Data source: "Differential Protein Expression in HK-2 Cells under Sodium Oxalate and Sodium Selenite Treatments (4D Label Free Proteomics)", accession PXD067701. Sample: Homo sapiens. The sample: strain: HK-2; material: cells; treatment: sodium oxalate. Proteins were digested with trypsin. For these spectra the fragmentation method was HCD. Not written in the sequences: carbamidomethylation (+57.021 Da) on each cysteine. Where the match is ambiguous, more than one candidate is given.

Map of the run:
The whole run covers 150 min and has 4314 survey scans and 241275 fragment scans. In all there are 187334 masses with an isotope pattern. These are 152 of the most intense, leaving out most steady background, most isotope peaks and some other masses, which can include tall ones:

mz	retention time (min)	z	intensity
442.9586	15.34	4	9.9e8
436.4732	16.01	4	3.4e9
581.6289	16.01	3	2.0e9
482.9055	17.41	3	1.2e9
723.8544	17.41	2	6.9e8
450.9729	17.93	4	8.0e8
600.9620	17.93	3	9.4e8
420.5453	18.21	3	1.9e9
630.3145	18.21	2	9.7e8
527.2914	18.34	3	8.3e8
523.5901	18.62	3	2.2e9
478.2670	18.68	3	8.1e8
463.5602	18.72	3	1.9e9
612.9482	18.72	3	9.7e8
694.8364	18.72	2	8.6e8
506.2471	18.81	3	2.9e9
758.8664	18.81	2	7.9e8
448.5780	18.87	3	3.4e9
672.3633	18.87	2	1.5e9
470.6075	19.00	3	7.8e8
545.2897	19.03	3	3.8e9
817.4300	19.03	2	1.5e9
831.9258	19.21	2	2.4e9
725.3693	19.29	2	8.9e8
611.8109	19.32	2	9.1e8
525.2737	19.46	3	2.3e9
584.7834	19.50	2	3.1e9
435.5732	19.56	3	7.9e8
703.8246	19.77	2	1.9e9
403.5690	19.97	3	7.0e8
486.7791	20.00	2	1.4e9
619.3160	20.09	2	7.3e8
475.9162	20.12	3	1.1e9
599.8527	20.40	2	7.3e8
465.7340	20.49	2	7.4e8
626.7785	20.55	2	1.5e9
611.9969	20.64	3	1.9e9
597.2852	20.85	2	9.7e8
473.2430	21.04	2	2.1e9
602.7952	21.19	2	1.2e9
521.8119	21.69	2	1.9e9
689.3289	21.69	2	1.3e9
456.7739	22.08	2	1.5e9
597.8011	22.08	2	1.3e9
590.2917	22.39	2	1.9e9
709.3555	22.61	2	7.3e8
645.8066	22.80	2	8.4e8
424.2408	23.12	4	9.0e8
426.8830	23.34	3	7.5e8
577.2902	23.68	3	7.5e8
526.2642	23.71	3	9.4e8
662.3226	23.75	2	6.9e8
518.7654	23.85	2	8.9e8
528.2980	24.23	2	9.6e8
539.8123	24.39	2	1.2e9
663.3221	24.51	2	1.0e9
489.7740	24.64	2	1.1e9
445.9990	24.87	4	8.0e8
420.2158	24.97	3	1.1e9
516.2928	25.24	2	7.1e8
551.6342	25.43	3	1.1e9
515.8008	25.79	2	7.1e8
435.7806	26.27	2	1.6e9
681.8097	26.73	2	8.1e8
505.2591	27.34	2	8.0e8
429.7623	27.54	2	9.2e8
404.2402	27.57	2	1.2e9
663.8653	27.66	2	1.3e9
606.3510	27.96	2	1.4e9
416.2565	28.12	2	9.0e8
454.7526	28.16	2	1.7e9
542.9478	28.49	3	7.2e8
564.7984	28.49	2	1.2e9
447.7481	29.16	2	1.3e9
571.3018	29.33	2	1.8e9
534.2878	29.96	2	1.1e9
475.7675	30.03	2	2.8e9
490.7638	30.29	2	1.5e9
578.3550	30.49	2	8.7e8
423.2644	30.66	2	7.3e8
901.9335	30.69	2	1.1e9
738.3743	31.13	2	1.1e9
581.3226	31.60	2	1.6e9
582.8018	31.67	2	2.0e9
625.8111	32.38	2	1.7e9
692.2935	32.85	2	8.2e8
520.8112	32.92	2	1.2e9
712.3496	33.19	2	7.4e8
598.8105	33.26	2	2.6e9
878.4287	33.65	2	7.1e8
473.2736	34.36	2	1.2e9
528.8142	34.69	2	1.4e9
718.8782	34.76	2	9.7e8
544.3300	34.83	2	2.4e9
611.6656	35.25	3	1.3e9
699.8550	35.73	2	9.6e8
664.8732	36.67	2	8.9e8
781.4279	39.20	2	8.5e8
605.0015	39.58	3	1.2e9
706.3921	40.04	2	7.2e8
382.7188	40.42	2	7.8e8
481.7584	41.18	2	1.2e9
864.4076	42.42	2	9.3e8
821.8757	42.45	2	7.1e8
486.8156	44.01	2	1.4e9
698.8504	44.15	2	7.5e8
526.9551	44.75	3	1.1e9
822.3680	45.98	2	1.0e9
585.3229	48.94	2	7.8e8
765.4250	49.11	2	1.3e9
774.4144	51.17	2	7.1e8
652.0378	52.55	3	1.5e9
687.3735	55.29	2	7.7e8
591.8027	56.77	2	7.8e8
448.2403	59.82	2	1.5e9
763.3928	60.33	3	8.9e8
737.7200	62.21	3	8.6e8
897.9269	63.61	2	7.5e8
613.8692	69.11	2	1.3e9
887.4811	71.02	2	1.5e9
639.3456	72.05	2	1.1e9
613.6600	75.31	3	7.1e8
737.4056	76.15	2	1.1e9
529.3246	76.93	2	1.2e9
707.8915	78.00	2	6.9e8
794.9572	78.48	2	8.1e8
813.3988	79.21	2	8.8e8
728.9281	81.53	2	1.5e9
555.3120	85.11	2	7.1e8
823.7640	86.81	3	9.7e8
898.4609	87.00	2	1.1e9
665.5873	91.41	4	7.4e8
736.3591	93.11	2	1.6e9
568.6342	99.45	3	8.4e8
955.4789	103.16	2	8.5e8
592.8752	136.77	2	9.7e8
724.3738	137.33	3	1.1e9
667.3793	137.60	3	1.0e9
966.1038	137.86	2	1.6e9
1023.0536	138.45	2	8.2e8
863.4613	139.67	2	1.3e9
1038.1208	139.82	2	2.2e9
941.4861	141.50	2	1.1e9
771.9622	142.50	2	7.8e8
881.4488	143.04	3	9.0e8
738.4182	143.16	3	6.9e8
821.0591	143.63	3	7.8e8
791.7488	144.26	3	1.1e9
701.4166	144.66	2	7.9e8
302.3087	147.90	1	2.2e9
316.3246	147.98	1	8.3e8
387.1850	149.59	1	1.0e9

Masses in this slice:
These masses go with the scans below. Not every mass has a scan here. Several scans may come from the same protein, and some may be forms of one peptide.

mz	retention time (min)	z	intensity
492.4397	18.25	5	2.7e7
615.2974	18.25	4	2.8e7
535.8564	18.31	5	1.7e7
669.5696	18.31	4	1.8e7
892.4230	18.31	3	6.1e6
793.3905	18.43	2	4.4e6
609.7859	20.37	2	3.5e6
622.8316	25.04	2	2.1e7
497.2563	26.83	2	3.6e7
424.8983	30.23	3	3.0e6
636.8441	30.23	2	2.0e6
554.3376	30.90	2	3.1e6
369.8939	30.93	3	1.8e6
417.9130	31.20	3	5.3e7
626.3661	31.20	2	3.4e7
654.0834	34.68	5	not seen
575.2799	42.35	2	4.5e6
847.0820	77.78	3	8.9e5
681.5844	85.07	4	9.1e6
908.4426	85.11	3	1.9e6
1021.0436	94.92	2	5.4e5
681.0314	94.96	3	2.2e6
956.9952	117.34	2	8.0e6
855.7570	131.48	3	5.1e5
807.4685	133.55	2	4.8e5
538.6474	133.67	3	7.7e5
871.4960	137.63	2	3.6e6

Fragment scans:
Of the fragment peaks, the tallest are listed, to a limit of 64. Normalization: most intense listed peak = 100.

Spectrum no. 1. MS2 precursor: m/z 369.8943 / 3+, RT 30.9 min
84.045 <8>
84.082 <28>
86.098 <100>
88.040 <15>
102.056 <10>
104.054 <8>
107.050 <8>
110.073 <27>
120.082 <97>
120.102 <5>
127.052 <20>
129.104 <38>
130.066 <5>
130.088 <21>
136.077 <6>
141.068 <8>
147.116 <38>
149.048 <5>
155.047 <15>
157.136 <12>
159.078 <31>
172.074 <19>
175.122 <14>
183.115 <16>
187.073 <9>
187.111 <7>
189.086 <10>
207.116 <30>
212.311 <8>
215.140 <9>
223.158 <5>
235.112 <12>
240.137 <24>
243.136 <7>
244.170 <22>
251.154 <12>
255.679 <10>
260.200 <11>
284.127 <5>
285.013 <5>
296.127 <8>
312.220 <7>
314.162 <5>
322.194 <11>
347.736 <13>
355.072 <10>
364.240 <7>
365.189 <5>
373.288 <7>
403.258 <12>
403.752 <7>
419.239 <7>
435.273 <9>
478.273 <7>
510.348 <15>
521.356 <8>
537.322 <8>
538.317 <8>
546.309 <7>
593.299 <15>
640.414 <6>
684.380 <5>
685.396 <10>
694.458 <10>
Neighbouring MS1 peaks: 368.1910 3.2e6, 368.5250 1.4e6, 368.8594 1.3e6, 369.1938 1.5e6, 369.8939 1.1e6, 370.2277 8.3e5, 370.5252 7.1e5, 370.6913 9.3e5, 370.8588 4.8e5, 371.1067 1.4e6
Assigned peaks:
mz,ion
147.116,y1
260.200,y2
373.288,y3
510.348,y4
255.679,y4 2+
312.220,y5 2+
694.458,y6
347.736,y6 2+
172.074,b2
129.104,y1-H2O
130.088,y1-NH3
403.258,y7-H2O 2+
403.752,y7-NH3 2+
155.047,b2-NH3
322.194,internal-AIH
364.240,internal-IHI
84.045,imm E-H2O
84.082,imm K-NH3
86.098,imm L/I
102.056,imm E
110.073,imm H
Candidates: {"GNLEAIHIIK": "confident, 99%"}
From: T-complex protein 1 subunit beta (CCT2, P78371)

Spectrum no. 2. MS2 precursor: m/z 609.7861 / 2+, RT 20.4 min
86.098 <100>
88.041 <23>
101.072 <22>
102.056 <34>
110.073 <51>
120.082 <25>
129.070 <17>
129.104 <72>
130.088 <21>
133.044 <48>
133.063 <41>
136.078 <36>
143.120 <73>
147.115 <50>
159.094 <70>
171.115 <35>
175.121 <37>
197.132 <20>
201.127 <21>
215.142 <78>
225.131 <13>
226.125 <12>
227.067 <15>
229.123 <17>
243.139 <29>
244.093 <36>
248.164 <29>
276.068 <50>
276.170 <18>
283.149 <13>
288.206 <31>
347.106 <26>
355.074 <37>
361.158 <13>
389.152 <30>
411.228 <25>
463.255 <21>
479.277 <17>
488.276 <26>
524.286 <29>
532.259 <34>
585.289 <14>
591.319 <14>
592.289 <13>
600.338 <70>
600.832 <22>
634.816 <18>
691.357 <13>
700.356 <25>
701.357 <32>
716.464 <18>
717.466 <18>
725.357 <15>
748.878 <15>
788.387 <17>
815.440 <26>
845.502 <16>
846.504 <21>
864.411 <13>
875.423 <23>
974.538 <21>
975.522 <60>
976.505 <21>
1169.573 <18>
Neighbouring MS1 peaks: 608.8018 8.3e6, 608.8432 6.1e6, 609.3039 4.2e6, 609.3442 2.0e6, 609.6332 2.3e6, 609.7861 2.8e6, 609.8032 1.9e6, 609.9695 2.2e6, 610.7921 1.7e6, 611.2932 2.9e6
Assigned peaks:
mz,ion
147.115,y1
248.164,y2
411.228,y3
815.440,y7
244.093,b2
129.104,y1-H2O
130.088,y1-NH3
227.067,b2-NH3
88.041,a1
86.098,imm L/I
101.072,imm Q
133.044,imm C(cam)
136.078,imm Y
Candidates: {"DQCGAYIYTK": "leaning, 80%"}
From: Zinc finger MYM-type protein 3 (ZMYM3, Q14202), if the peptide is right

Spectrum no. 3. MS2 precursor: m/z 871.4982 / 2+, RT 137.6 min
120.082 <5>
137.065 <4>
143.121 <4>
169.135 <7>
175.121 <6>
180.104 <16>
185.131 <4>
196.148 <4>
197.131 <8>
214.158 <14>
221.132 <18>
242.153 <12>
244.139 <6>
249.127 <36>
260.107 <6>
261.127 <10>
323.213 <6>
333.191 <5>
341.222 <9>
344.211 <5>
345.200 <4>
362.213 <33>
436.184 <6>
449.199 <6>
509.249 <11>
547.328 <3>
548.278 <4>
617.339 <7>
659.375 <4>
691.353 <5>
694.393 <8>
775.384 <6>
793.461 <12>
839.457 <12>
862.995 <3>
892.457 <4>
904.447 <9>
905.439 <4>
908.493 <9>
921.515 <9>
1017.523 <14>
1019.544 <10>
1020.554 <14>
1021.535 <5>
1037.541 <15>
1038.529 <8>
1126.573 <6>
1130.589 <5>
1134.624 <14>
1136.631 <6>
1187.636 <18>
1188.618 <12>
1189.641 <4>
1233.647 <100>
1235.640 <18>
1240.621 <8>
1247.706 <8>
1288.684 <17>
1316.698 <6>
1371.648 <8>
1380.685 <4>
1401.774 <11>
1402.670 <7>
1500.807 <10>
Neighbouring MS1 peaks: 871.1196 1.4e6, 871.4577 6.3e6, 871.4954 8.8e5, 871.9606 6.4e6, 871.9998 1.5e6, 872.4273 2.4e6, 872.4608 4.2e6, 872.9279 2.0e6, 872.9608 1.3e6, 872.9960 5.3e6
Assigned peaks:
mz,ion
175.121,y1
449.199,y3
548.278,y4
775.384,y6
904.447,y7
1017.523,y8
1187.636,y10
1288.684,y11
1401.774,y12
242.153,b2
341.222,b3
323.213,b3-H2O
214.158,a2
862.995,p-NH3 2+
Candidates: {"QIVLTGILEQVVNCR": "confident, 99%"}
From: Vacuolar protein sorting-associated protein 35 (VPS35, Q96QK1)

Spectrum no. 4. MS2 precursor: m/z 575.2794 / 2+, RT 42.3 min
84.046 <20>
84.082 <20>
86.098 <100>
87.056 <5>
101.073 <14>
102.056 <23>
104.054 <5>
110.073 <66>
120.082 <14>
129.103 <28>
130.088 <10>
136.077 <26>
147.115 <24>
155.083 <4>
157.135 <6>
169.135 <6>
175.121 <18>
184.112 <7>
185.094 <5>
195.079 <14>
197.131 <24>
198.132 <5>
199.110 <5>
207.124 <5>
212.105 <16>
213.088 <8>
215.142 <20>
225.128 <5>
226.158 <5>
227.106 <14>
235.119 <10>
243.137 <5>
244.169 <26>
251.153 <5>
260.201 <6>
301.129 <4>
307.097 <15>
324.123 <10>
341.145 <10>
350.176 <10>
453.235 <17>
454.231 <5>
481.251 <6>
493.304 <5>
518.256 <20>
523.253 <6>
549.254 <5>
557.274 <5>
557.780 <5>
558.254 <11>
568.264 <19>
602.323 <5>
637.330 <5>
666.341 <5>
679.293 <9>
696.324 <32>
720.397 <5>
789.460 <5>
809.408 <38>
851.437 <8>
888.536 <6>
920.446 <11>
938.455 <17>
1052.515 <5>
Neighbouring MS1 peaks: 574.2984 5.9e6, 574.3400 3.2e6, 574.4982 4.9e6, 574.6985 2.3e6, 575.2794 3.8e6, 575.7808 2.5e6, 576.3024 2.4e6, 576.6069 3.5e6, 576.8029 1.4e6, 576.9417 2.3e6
Assigned peaks:
mz,ion
175.121,y1
453.235,y3
568.264,y4
696.324,y5
809.408,y6
938.455,y7
518.256,y8 2+
212.105,b2
341.145,b3
454.231,b4
679.293,y5-NH3
920.446,y7-H2O
195.079,b2-NH3
324.123,b3-NH3
87.056,a1
184.112,a2
199.110,internal-PE-CO
215.142,internal-EI-CO
225.128,internal-EI-H2O
227.106,internal-PE
243.137,internal-EI
84.046,imm E-H2O
86.098,imm L/I
101.073,imm Q
102.056,imm E
104.054,imm M
120.082,imm F
Candidates: {"NPEIQDFMR": "confident, 99%"}
From: Beta-hexosaminidase subunit alpha (HEXA, P06865)

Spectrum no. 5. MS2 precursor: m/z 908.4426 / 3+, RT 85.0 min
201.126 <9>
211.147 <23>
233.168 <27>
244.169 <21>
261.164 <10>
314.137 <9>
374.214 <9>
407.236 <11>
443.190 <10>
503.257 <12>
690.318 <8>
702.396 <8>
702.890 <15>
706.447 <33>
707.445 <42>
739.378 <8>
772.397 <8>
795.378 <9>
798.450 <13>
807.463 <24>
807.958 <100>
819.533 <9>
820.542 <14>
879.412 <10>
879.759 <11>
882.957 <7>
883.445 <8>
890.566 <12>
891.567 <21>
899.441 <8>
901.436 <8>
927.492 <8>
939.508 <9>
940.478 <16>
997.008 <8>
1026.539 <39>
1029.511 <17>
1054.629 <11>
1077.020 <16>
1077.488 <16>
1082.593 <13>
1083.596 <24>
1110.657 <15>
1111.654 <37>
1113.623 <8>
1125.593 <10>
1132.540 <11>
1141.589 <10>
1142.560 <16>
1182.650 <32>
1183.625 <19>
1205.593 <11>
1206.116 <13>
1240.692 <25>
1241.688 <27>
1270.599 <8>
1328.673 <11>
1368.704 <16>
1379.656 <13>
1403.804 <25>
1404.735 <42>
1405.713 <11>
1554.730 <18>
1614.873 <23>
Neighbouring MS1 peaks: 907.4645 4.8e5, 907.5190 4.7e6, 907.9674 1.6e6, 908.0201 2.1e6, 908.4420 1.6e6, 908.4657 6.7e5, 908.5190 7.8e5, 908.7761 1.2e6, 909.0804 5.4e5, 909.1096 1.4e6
Assigned peaks:
mz,ion
244.169,y2
772.397,y7
901.436,y8
1029.511,y9
1142.560,y10
1328.673,y11
882.957,y15 2+
940.478,y16 2+
997.008,y17 2+
1077.020,y18 2+
1205.593,y20 2+
314.137,b3
883.445,y8-H2O
1132.540,y19-NH3 2+
Candidates: {"SPEEQCLDVVTHWIQEGEEGRPK": "fairly confident, 90%"}
From: Urokinase plasminogen activator surface receptor (PLAUR, Q03405)

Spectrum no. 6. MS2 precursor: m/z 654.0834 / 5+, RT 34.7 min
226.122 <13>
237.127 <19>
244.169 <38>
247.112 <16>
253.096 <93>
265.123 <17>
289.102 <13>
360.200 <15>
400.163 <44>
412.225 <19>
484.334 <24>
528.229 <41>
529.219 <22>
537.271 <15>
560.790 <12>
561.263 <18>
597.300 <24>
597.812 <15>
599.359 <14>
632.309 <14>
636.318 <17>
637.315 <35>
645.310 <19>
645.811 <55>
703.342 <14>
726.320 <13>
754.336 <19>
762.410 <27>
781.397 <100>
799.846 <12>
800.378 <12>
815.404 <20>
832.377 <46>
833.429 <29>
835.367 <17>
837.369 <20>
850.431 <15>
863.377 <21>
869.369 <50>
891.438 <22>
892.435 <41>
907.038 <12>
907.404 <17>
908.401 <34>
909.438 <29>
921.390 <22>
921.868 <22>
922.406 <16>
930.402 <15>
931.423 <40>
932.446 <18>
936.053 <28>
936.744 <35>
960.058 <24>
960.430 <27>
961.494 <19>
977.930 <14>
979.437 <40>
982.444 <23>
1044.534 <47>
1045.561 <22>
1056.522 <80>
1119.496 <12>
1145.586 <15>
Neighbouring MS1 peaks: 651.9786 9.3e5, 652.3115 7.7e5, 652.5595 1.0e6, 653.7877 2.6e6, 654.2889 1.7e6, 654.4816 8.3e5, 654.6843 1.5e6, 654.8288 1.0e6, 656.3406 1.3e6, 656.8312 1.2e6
Assigned peaks:
mz,ion
754.336,y6
869.369,y7
982.444,y8
1119.496,y9
726.320,y12 2+
799.846,y13 2+
835.367,y14 2+
921.390,y16 2+
977.930,y17 2+
863.377,y22 3+
907.038,y23 3+
936.053,y24 3+
289.102,b3
Candidates: {"GCATASMCQHAHLGDAFSMNHIDVSCCTK": "fairly confident, 90%"}
From: Urokinase plasminogen activator surface receptor (PLAUR, Q03405)

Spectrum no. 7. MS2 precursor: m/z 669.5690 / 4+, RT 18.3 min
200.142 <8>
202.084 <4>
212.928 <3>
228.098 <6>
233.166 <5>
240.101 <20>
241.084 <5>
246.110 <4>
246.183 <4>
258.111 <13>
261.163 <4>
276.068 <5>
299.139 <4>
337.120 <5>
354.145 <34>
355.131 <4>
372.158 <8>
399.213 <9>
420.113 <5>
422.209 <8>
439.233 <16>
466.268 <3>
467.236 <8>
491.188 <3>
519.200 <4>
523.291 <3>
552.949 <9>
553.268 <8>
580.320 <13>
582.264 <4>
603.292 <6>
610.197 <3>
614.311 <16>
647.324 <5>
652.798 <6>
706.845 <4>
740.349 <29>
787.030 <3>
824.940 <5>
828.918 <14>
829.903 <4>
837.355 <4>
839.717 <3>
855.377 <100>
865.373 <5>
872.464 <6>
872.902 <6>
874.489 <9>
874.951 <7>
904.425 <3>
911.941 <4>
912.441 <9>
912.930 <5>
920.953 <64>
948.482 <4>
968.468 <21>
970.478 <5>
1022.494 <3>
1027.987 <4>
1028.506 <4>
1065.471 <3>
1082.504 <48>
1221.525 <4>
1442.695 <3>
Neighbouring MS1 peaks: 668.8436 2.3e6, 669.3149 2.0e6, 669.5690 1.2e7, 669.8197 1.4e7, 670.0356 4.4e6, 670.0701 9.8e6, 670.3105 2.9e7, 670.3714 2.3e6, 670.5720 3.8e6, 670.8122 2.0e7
Assigned peaks:
mz,ion
399.213,y3
706.845,y12 2+
828.918,y14 2+
552.949,y14 3+
920.953,y16 2+
614.311,y16 3+
970.478,y17 2+
647.324,y17 3+
1027.987,y18 2+
787.030,y21 3+
839.717,y23 3+
246.110,b3
911.941,y16-H2O 2+
912.441,y16-NH3 2+
228.098,b3-H2O
299.139,b4-H2O
Candidates: {"SASAGSCDVPSPFNHRPGSHLDSHR": "fairly confident, 90%"}
From: Drebrin (DBN1, Q16643)

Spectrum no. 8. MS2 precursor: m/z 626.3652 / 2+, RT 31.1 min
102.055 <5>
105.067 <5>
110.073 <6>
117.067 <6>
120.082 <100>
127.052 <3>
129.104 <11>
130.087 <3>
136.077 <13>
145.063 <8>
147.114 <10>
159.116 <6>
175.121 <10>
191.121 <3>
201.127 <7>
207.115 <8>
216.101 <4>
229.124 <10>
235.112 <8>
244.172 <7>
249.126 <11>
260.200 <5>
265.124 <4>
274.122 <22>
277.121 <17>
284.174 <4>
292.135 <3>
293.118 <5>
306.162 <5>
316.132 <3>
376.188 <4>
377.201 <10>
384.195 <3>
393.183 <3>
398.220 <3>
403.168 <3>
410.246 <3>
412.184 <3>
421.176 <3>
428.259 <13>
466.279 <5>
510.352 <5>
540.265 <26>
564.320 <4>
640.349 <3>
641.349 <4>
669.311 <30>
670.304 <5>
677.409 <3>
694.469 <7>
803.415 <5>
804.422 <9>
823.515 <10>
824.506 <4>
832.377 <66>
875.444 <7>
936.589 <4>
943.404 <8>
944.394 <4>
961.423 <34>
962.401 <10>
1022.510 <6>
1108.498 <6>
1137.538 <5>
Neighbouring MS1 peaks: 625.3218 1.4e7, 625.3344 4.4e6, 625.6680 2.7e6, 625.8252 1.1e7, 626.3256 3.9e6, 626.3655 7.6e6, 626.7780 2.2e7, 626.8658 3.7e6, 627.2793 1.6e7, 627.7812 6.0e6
Relative to scan 1, the neutral mass is about 144.05 Da heavier. Recurring here: scan 1's y1, y2 and y6. Shifted by that mass: that scan's b2 to 316.132 (b4 here).
Assigned peaks:
mz,ion
147.114,y1
260.200,y2
694.469,y6
823.515,y7
145.063,b2
316.132,b4
129.104,y1-H2O
130.087,y1-NH3
127.052,b2-H2O
412.184,b5-NH3
117.067,a2
102.055,imm E
110.073,imm H
Candidates: {"GSGNLEAIHIIK": "fairly confident, 90%"}
From: T-complex protein 1 subunit beta (CCT2, P78371)

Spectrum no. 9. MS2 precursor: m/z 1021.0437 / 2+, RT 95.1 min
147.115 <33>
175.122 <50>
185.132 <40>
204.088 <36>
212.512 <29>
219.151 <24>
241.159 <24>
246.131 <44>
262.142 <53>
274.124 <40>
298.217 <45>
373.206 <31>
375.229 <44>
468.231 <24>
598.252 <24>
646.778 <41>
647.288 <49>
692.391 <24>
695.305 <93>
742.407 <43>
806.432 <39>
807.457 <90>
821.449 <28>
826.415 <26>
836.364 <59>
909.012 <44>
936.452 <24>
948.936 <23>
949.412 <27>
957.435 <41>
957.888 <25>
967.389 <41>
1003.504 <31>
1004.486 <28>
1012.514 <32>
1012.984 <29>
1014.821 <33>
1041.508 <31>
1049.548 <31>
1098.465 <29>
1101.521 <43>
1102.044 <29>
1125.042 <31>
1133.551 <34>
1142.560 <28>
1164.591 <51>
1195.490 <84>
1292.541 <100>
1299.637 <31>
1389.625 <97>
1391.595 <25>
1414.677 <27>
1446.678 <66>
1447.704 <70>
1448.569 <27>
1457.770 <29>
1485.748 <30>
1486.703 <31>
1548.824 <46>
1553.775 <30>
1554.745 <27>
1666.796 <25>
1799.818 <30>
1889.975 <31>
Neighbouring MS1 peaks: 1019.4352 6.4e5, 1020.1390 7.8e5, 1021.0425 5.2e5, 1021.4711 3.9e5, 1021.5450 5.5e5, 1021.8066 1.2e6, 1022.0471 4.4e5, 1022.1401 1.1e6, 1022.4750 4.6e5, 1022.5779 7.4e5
Assigned peaks:
mz,ion
147.115,y1
262.142,y2
375.229,y3
692.391,y6
821.449,y7
936.452,y8
1049.548,y9
1299.637,y11
1414.677,y12
742.407,b8
1553.775,b15
1012.514,p-NH3 2+
Candidates: {"KLGGSLADSYLDEGFLLDK": "confident, 99%"}
From: T-complex protein 1 subunit beta (CCT2, P78371)

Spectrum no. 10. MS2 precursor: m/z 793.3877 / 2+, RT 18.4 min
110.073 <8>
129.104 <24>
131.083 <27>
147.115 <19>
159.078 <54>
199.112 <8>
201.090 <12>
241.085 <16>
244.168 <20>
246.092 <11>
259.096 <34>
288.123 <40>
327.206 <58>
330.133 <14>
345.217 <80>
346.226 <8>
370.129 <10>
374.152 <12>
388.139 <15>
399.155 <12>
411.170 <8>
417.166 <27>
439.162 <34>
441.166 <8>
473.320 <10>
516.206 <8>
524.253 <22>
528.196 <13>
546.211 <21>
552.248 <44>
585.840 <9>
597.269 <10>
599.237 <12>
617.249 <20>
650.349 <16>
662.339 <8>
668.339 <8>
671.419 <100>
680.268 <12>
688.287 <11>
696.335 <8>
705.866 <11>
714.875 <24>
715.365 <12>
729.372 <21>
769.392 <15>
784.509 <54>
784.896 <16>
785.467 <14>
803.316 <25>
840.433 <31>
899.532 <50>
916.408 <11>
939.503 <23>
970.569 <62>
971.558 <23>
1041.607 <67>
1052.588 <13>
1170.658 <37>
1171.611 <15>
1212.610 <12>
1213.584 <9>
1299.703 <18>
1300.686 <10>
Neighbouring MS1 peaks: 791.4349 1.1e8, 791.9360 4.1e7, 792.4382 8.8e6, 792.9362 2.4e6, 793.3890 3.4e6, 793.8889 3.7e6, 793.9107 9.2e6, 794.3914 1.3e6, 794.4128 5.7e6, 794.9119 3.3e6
Assigned peaks:
mz,ion
147.115,y1
244.168,y2
668.339,y6
769.392,y7
840.433,y8
939.503,y9
1052.588,y10
1212.610,y11
246.092,b2
374.152,b3
129.104,y1-H2O
662.339,y12-NH3 2+
110.073,imm H
Candidates: {"MNQCLVATGTHEPK": "fairly confident, 90%"}
From: Urokinase plasminogen activator surface receptor (PLAUR, Q03405)

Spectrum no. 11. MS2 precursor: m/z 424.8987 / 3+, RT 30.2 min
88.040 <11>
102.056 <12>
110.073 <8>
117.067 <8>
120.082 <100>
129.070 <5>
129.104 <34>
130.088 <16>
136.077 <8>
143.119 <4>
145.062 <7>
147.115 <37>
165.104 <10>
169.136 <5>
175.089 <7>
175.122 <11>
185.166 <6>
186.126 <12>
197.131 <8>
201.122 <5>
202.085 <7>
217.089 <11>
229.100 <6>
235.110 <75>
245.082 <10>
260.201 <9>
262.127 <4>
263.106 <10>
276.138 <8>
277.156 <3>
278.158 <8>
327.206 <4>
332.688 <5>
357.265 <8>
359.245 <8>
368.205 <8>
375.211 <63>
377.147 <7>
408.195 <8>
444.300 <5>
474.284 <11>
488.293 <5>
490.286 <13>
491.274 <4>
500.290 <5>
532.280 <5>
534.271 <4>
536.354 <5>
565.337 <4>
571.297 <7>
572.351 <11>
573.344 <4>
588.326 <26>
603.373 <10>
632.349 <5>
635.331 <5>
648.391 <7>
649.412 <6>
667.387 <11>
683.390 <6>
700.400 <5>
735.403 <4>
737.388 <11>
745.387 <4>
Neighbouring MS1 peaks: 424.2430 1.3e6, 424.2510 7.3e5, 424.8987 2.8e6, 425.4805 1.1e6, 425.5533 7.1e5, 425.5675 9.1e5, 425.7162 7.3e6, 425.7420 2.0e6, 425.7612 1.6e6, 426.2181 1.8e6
Assigned peaks:
mz,ion
147.115,y1
260.201,y2
667.387,y5
500.290,y8 2+
145.062,b2
129.104,y1-H2O
130.088,y1-NH3
277.156,y4-NH3 2+
117.067,a2
408.195,internal-PYF
102.056,imm E
120.082,imm F
136.077,imm Y
Candidates: {"SGEFGKPYFIK": "leaning, 80%"}
From: Uracil-DNA glycosylase (UNG, P13051), if the peptide is right

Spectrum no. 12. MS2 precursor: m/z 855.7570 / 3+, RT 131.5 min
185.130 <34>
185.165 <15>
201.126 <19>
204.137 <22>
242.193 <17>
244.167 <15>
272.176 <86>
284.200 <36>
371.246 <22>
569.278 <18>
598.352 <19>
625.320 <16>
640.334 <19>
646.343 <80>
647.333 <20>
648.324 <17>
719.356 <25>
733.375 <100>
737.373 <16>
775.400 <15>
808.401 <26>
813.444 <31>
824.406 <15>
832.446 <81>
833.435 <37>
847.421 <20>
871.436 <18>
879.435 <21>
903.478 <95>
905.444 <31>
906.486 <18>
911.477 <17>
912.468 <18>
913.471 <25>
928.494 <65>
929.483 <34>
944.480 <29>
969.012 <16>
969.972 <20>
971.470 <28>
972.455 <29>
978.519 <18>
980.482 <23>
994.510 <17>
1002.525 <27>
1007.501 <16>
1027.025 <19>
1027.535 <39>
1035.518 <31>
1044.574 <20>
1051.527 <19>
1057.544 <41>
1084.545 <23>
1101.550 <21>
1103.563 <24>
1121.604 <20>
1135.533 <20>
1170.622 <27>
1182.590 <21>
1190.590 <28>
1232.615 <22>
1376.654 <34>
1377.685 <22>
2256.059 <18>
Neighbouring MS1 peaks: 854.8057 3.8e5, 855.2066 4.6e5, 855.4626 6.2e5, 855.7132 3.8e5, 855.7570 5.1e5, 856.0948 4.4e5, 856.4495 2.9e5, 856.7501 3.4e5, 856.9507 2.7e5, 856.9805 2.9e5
Assigned peaks:
mz,ion
272.176,y2
371.246,y3
929.483,y8
1377.685,y12
185.130,b2
284.200,b3
911.477,y8-H2O
Candidates: {"ALVIGGEACMWGEYVDNTN(+0.98)LVPR": "doubtful, 35%", "ALVIGGEACMWGEYVDN(+0.98)TNLVPR": "doubtful, 30%"}
Same sequence; the site is what is uncertain.
From: Beta-hexosaminidase subunit alpha (HEXA, P06865), if the peptide is right

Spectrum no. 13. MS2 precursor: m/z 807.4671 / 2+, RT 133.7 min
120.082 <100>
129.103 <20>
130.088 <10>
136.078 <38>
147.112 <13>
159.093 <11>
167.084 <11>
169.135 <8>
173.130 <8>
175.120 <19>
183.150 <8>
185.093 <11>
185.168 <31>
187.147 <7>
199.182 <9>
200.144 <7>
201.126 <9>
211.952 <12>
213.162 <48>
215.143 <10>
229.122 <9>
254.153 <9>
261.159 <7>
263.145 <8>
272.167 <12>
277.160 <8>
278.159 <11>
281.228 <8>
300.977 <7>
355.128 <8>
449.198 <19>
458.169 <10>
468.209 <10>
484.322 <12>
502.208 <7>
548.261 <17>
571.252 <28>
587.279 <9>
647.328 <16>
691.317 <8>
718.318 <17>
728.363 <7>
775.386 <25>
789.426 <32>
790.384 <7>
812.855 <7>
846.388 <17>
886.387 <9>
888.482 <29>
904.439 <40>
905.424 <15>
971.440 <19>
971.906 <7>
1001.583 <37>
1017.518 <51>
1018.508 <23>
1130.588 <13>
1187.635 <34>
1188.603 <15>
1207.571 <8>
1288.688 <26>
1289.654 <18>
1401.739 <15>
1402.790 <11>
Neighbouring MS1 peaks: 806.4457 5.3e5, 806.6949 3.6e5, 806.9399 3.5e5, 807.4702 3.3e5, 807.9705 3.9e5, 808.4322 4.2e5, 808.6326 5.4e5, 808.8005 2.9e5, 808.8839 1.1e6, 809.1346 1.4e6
Compared with scan 3, this peptide measures about 128.06 Da lighter. Shared peaks include that scan's y1, y3, y6, y7, y8, y10 and y11. Moved by the same mass: that scan's b3 to 213.162 (b2 here).
Assigned peaks:
mz,ion
175.120,y1
449.198,y3
548.261,y4
647.328,y5
775.386,y6
904.439,y7
1017.518,y8
1130.588,y9
1187.635,y10
1288.688,y11
1401.739,y12
213.162,b2
484.322,b5
185.168,a2
Candidates: {"IVLTGILEQVVNCR": "confident, 99%"}
From: Vacuolar protein sorting-associated protein 35 (VPS35, Q96QK1)

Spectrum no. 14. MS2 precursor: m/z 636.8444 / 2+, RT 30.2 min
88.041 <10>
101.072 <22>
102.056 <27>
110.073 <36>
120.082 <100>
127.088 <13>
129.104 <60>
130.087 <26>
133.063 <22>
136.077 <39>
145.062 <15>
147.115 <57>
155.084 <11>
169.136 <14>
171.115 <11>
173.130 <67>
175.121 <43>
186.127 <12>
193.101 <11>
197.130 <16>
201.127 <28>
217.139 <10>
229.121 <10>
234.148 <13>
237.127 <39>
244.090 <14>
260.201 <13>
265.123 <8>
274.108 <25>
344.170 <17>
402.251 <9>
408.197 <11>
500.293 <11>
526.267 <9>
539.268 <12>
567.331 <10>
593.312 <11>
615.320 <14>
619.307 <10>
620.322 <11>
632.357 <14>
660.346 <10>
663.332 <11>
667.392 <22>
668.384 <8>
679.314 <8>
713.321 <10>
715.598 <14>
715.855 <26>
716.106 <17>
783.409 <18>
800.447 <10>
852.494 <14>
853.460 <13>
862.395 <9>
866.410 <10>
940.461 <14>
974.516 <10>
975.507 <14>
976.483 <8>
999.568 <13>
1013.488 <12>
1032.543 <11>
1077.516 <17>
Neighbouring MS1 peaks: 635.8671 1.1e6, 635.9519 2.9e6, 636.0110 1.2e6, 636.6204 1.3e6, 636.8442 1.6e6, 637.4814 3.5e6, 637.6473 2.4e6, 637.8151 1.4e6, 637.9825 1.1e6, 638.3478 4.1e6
Assigned peaks:
mz,ion
147.115,y1
260.201,y2
667.392,y5
852.494,y7
999.568,y8
500.293,y8 2+
593.312,y10 2+
145.062,b2
274.108,b3
866.410,b8
1013.488,b9
129.104,y1-H2O
130.087,y1-NH3
408.197,internal-PYF
102.056,imm E
120.082,imm F
136.077,imm Y
Candidates: {"SGEFGKPYFIK": "confident, 99%"}
From: Uracil-DNA glycosylase (UNG, P13051)

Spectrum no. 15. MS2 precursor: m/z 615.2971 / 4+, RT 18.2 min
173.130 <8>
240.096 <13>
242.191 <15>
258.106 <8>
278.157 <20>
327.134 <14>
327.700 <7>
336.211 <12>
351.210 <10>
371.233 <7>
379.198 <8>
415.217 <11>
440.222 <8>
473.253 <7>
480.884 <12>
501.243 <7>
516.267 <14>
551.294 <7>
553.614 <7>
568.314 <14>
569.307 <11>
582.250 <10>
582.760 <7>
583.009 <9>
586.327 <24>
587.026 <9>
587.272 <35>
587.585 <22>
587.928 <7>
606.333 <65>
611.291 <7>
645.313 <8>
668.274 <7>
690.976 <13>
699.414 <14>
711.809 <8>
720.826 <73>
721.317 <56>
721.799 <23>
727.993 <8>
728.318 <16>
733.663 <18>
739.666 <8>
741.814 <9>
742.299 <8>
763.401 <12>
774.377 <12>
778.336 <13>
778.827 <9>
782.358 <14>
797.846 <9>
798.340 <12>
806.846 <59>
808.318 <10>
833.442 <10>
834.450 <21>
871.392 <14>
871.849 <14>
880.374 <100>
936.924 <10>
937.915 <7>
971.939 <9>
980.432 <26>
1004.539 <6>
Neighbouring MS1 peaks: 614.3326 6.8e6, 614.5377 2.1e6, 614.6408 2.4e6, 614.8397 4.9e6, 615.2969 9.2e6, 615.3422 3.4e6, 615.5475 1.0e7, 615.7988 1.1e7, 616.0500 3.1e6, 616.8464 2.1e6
Assigned peaks:
mz,ion
278.157,y2
415.217,y3
516.267,y4
645.313,y5
720.826,y11 2+
480.884,y11 3+
778.336,y12 2+
806.846,y13 2+
880.374,y14 2+
936.924,y15 2+
980.432,y16 2+
739.666,y18 3+
782.358,y19 3+
587.026,y19 4+
242.191,b2
371.233,b3
586.327,b5
699.414,b6
711.809,y11-H2O 2+
797.846,y13-H2O 2+
798.340,y13-NH3 2+
568.314,b5-H2O
569.307,b5-NH3
Candidates: {"LKEQSIFGDHRDEEEETHMK": "confident, 99%"}
From: Drebrin (DBN1, Q16643)

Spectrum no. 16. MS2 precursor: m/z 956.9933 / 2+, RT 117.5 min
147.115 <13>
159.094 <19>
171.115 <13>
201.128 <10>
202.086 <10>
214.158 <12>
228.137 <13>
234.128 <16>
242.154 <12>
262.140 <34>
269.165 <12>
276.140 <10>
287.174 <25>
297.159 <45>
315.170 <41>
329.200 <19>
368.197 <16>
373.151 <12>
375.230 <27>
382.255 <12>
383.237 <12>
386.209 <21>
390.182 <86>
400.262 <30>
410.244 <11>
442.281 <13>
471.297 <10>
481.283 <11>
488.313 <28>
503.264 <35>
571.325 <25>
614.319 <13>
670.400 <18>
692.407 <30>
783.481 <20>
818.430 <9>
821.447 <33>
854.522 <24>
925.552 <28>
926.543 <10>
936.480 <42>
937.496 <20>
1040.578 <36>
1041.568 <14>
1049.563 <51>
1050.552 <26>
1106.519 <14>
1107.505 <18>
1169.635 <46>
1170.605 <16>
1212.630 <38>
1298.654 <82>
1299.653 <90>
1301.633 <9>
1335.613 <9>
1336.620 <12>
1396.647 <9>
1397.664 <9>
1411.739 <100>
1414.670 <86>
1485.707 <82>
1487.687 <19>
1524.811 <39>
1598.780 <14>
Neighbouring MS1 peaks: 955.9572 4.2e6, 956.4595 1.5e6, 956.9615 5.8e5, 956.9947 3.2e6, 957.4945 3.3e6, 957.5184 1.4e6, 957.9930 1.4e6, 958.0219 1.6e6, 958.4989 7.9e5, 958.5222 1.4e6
Compared with scan 9, the neutral mass is about 128.10 Da lighter. Shared peaks include that scan's y1, y2, y3, y6, y7, y9, y11 and y12. Moved by the same mass: that scan's b8 to 614.319 (b7 here).
Assigned peaks:
mz,ion
147.115,y1
262.140,y2
375.230,y3
488.313,y4
692.407,y6
821.447,y7
936.480,y8
1049.563,y9
1212.630,y10
1299.653,y11
1414.670,y12
1485.707,y13
171.115,b2
228.137,b3
315.170,b4
614.319,b7
1397.664,y12-NH3
297.159,b4-H2O
410.244,b5-H2O
481.283,b6-H2O
287.174,a4
202.086,internal-GGS
Candidates: {"LGGSLADSYLDEGFLLDK": "confident, 99%"}
From: T-complex protein 1 subunit beta (CCT2, P78371)

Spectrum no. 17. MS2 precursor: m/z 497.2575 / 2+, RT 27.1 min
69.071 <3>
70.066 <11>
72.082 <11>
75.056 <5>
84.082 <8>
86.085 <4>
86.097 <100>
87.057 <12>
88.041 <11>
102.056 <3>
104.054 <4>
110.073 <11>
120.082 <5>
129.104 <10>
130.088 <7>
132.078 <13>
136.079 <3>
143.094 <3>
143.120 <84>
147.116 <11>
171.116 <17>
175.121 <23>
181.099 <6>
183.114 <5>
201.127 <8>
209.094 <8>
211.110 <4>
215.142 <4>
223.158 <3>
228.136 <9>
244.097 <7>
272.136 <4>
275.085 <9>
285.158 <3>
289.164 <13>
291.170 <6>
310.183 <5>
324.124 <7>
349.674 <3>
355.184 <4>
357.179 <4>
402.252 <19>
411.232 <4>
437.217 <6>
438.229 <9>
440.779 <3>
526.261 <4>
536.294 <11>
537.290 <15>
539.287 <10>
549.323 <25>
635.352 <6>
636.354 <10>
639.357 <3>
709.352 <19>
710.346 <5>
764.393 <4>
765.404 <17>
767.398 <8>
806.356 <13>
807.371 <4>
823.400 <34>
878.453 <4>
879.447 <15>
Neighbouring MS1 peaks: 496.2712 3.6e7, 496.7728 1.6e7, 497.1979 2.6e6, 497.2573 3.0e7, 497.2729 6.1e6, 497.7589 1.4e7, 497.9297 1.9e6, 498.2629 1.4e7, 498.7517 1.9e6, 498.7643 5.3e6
Assigned peaks:
mz,ion
175.121,y1
289.164,y2
402.252,y3
549.323,y4
709.352,y5
355.184,y5 2+
823.400,y6
171.116,b2
285.158,b3
272.136,y2-NH3
806.356,y6-NH3
143.120,a2
228.136,internal-IN
275.085,internal-NC
86.097,imm L/I
87.057,imm N
120.082,imm F
Candidates: {"GINCFINR": "confident, 99%"}
From: T-complex protein 1 subunit beta (CCT2, P78371)

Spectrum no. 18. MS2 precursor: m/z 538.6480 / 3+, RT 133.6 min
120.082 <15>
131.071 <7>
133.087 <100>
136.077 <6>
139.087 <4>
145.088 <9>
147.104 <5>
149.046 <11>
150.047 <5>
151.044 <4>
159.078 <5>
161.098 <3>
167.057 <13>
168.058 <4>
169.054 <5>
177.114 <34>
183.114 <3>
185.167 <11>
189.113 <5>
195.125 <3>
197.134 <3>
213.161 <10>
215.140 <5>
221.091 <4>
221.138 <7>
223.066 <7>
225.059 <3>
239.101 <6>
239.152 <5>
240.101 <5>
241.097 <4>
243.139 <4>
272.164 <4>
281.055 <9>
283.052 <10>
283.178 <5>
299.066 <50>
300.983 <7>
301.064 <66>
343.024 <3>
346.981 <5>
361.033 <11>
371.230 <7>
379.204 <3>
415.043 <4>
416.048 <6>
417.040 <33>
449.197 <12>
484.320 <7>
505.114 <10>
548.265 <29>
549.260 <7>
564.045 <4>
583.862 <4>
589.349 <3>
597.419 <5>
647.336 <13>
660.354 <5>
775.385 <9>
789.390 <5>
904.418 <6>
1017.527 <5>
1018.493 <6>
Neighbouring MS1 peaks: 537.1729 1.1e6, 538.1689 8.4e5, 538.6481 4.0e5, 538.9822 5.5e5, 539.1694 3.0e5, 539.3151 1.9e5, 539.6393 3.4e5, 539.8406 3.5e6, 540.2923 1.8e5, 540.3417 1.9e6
Same neutral mass as scan 13, at another charge and at about the same time. Recurring here: scan 13's b2, b5, y3, y4, y5, y6 and y8.
Assigned peaks:
mz,ion
449.197,y3
548.265,y4
647.336,y5
775.385,y6
1017.527,y8
213.161,b2
484.320,b5
185.167,a2
Candidates: {"IVLTGILEQVVNCR": "confident, 99%"}
From: Vacuolar protein sorting-associated protein 35 (VPS35, Q96QK1)

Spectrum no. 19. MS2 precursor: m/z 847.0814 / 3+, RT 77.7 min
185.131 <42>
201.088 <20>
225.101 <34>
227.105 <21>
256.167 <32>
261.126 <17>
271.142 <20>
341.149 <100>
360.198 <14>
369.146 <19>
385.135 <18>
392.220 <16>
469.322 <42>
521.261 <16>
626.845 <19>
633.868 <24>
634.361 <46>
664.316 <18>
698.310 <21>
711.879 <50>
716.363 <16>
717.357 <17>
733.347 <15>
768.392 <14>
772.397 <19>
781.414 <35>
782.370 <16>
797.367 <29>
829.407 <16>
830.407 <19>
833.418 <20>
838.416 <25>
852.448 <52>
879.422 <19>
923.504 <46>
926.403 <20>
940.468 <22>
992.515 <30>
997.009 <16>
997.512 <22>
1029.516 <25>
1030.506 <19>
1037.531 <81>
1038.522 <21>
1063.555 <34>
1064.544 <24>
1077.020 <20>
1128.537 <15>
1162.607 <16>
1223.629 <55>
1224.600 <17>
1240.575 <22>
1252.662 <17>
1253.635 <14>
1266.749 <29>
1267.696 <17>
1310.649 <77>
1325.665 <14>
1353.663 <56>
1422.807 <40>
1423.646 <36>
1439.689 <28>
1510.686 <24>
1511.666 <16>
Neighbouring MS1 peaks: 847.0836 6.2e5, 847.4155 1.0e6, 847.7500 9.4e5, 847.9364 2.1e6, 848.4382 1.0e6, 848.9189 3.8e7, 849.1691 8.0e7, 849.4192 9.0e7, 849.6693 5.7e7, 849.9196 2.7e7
Compared with scan 5, this peptide measures about 184.08 Da lighter. The peaks in common include that scan's y7, y9, y16 2+, y17 2+ and y18 2+.
Assigned peaks:
mz,ion
772.397,y7
1029.516,y9
833.418,y14 2+
940.468,y16 2+
997.009,y17 2+
1077.020,y18 2+
1510.686,b12
1310.649,y11-H2O
369.146,b3-H2O
997.512,y17 2+ iso1
Candidates: {"EEQCLDVVTHWIQEGEEGRPK": "tentative, 50%"}
From: Urokinase plasminogen activator surface receptor (PLAUR, Q03405), if the peptide is right

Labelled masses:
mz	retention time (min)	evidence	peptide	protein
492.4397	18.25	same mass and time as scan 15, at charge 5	LKEQSIFGDHRDEEEETHMK	DBN1
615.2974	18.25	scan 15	LKEQSIFGDHRDEEEETHMK	DBN1
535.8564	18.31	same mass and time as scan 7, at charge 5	SASAGSCDVPSPFNHRPGSHLDSHR	DBN1
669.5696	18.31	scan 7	SASAGSCDVPSPFNHRPGSHLDSHR	DBN1
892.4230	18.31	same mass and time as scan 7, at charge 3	SASAGSCDVPSPFNHRPGSHLDSHR	DBN1
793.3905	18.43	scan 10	MNQCLVATGTHEPK	PLAUR
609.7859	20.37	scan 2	DQCGAYIYTK (uncertain)	ZMYM3, if the peptide is right
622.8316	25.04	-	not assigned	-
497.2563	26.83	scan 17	GINCFINR	CCT2
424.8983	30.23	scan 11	SGEFGKPYFIK (uncertain)	UNG, if the peptide is right
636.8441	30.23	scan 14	SGEFGKPYFIK	UNG
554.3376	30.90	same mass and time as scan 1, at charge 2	GNLEAIHIIK	CCT2
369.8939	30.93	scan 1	GNLEAIHIIK	CCT2
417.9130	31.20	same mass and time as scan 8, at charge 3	GSGNLEAIHIIK	CCT2
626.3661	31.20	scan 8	GSGNLEAIHIIK	CCT2
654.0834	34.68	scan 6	GCATASMCQHAHLGDAFSMNHIDVSCCTK	PLAUR
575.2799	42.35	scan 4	NPEIQDFMR	HEXA
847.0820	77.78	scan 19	EEQCLDVVTHWIQEGEEGRPK (uncertain)	PLAUR, if the peptide is right
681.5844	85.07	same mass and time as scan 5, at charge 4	SPEEQCLDVVTHWIQEGEEGRPK	PLAUR
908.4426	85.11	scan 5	SPEEQCLDVVTHWIQEGEEGRPK	PLAUR
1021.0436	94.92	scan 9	KLGGSLADSYLDEGFLLDK	CCT2
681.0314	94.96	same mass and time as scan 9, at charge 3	KLGGSLADSYLDEGFLLDK	CCT2
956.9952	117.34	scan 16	LGGSLADSYLDEGFLLDK	CCT2
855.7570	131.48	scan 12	ALVIGGEACMWGEYVDNTN(+0.98)LVPR (only a guess)	HEXA, if the peptide is right
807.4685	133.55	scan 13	IVLTGILEQVVNCR	VPS35
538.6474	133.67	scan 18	IVLTGILEQVVNCR	VPS35
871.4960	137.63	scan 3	QIVLTGILEQVVNCR	VPS35

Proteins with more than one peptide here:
- Scans 1, 8, 9, 16 and 17: 5 peptides of T-complex protein 1 subunit beta (CCT2, P78371). These scans cover residues 192-222 and 286-293 of its 535 residues.
- Scans 3, 13 and 18: 2 peptides of Vacuolar protein sorting-associated protein 35 (VPS35, Q96QK1). These scans cover residues 240-254 of its 796 residues.
- Scans 5, 6 and 10: 3 peptides of Urokinase plasminogen activator surface receptor (PLAUR, Q03405). These scans cover residues 139-161, 241-254 and 262-290 of its 335 residues. Scan 19 may belong here too.
- Scans 7 and 15: 2 peptides of Drebrin (DBN1, Q16643). These scans cover residues 251-270 and 302-326 of its 649 residues.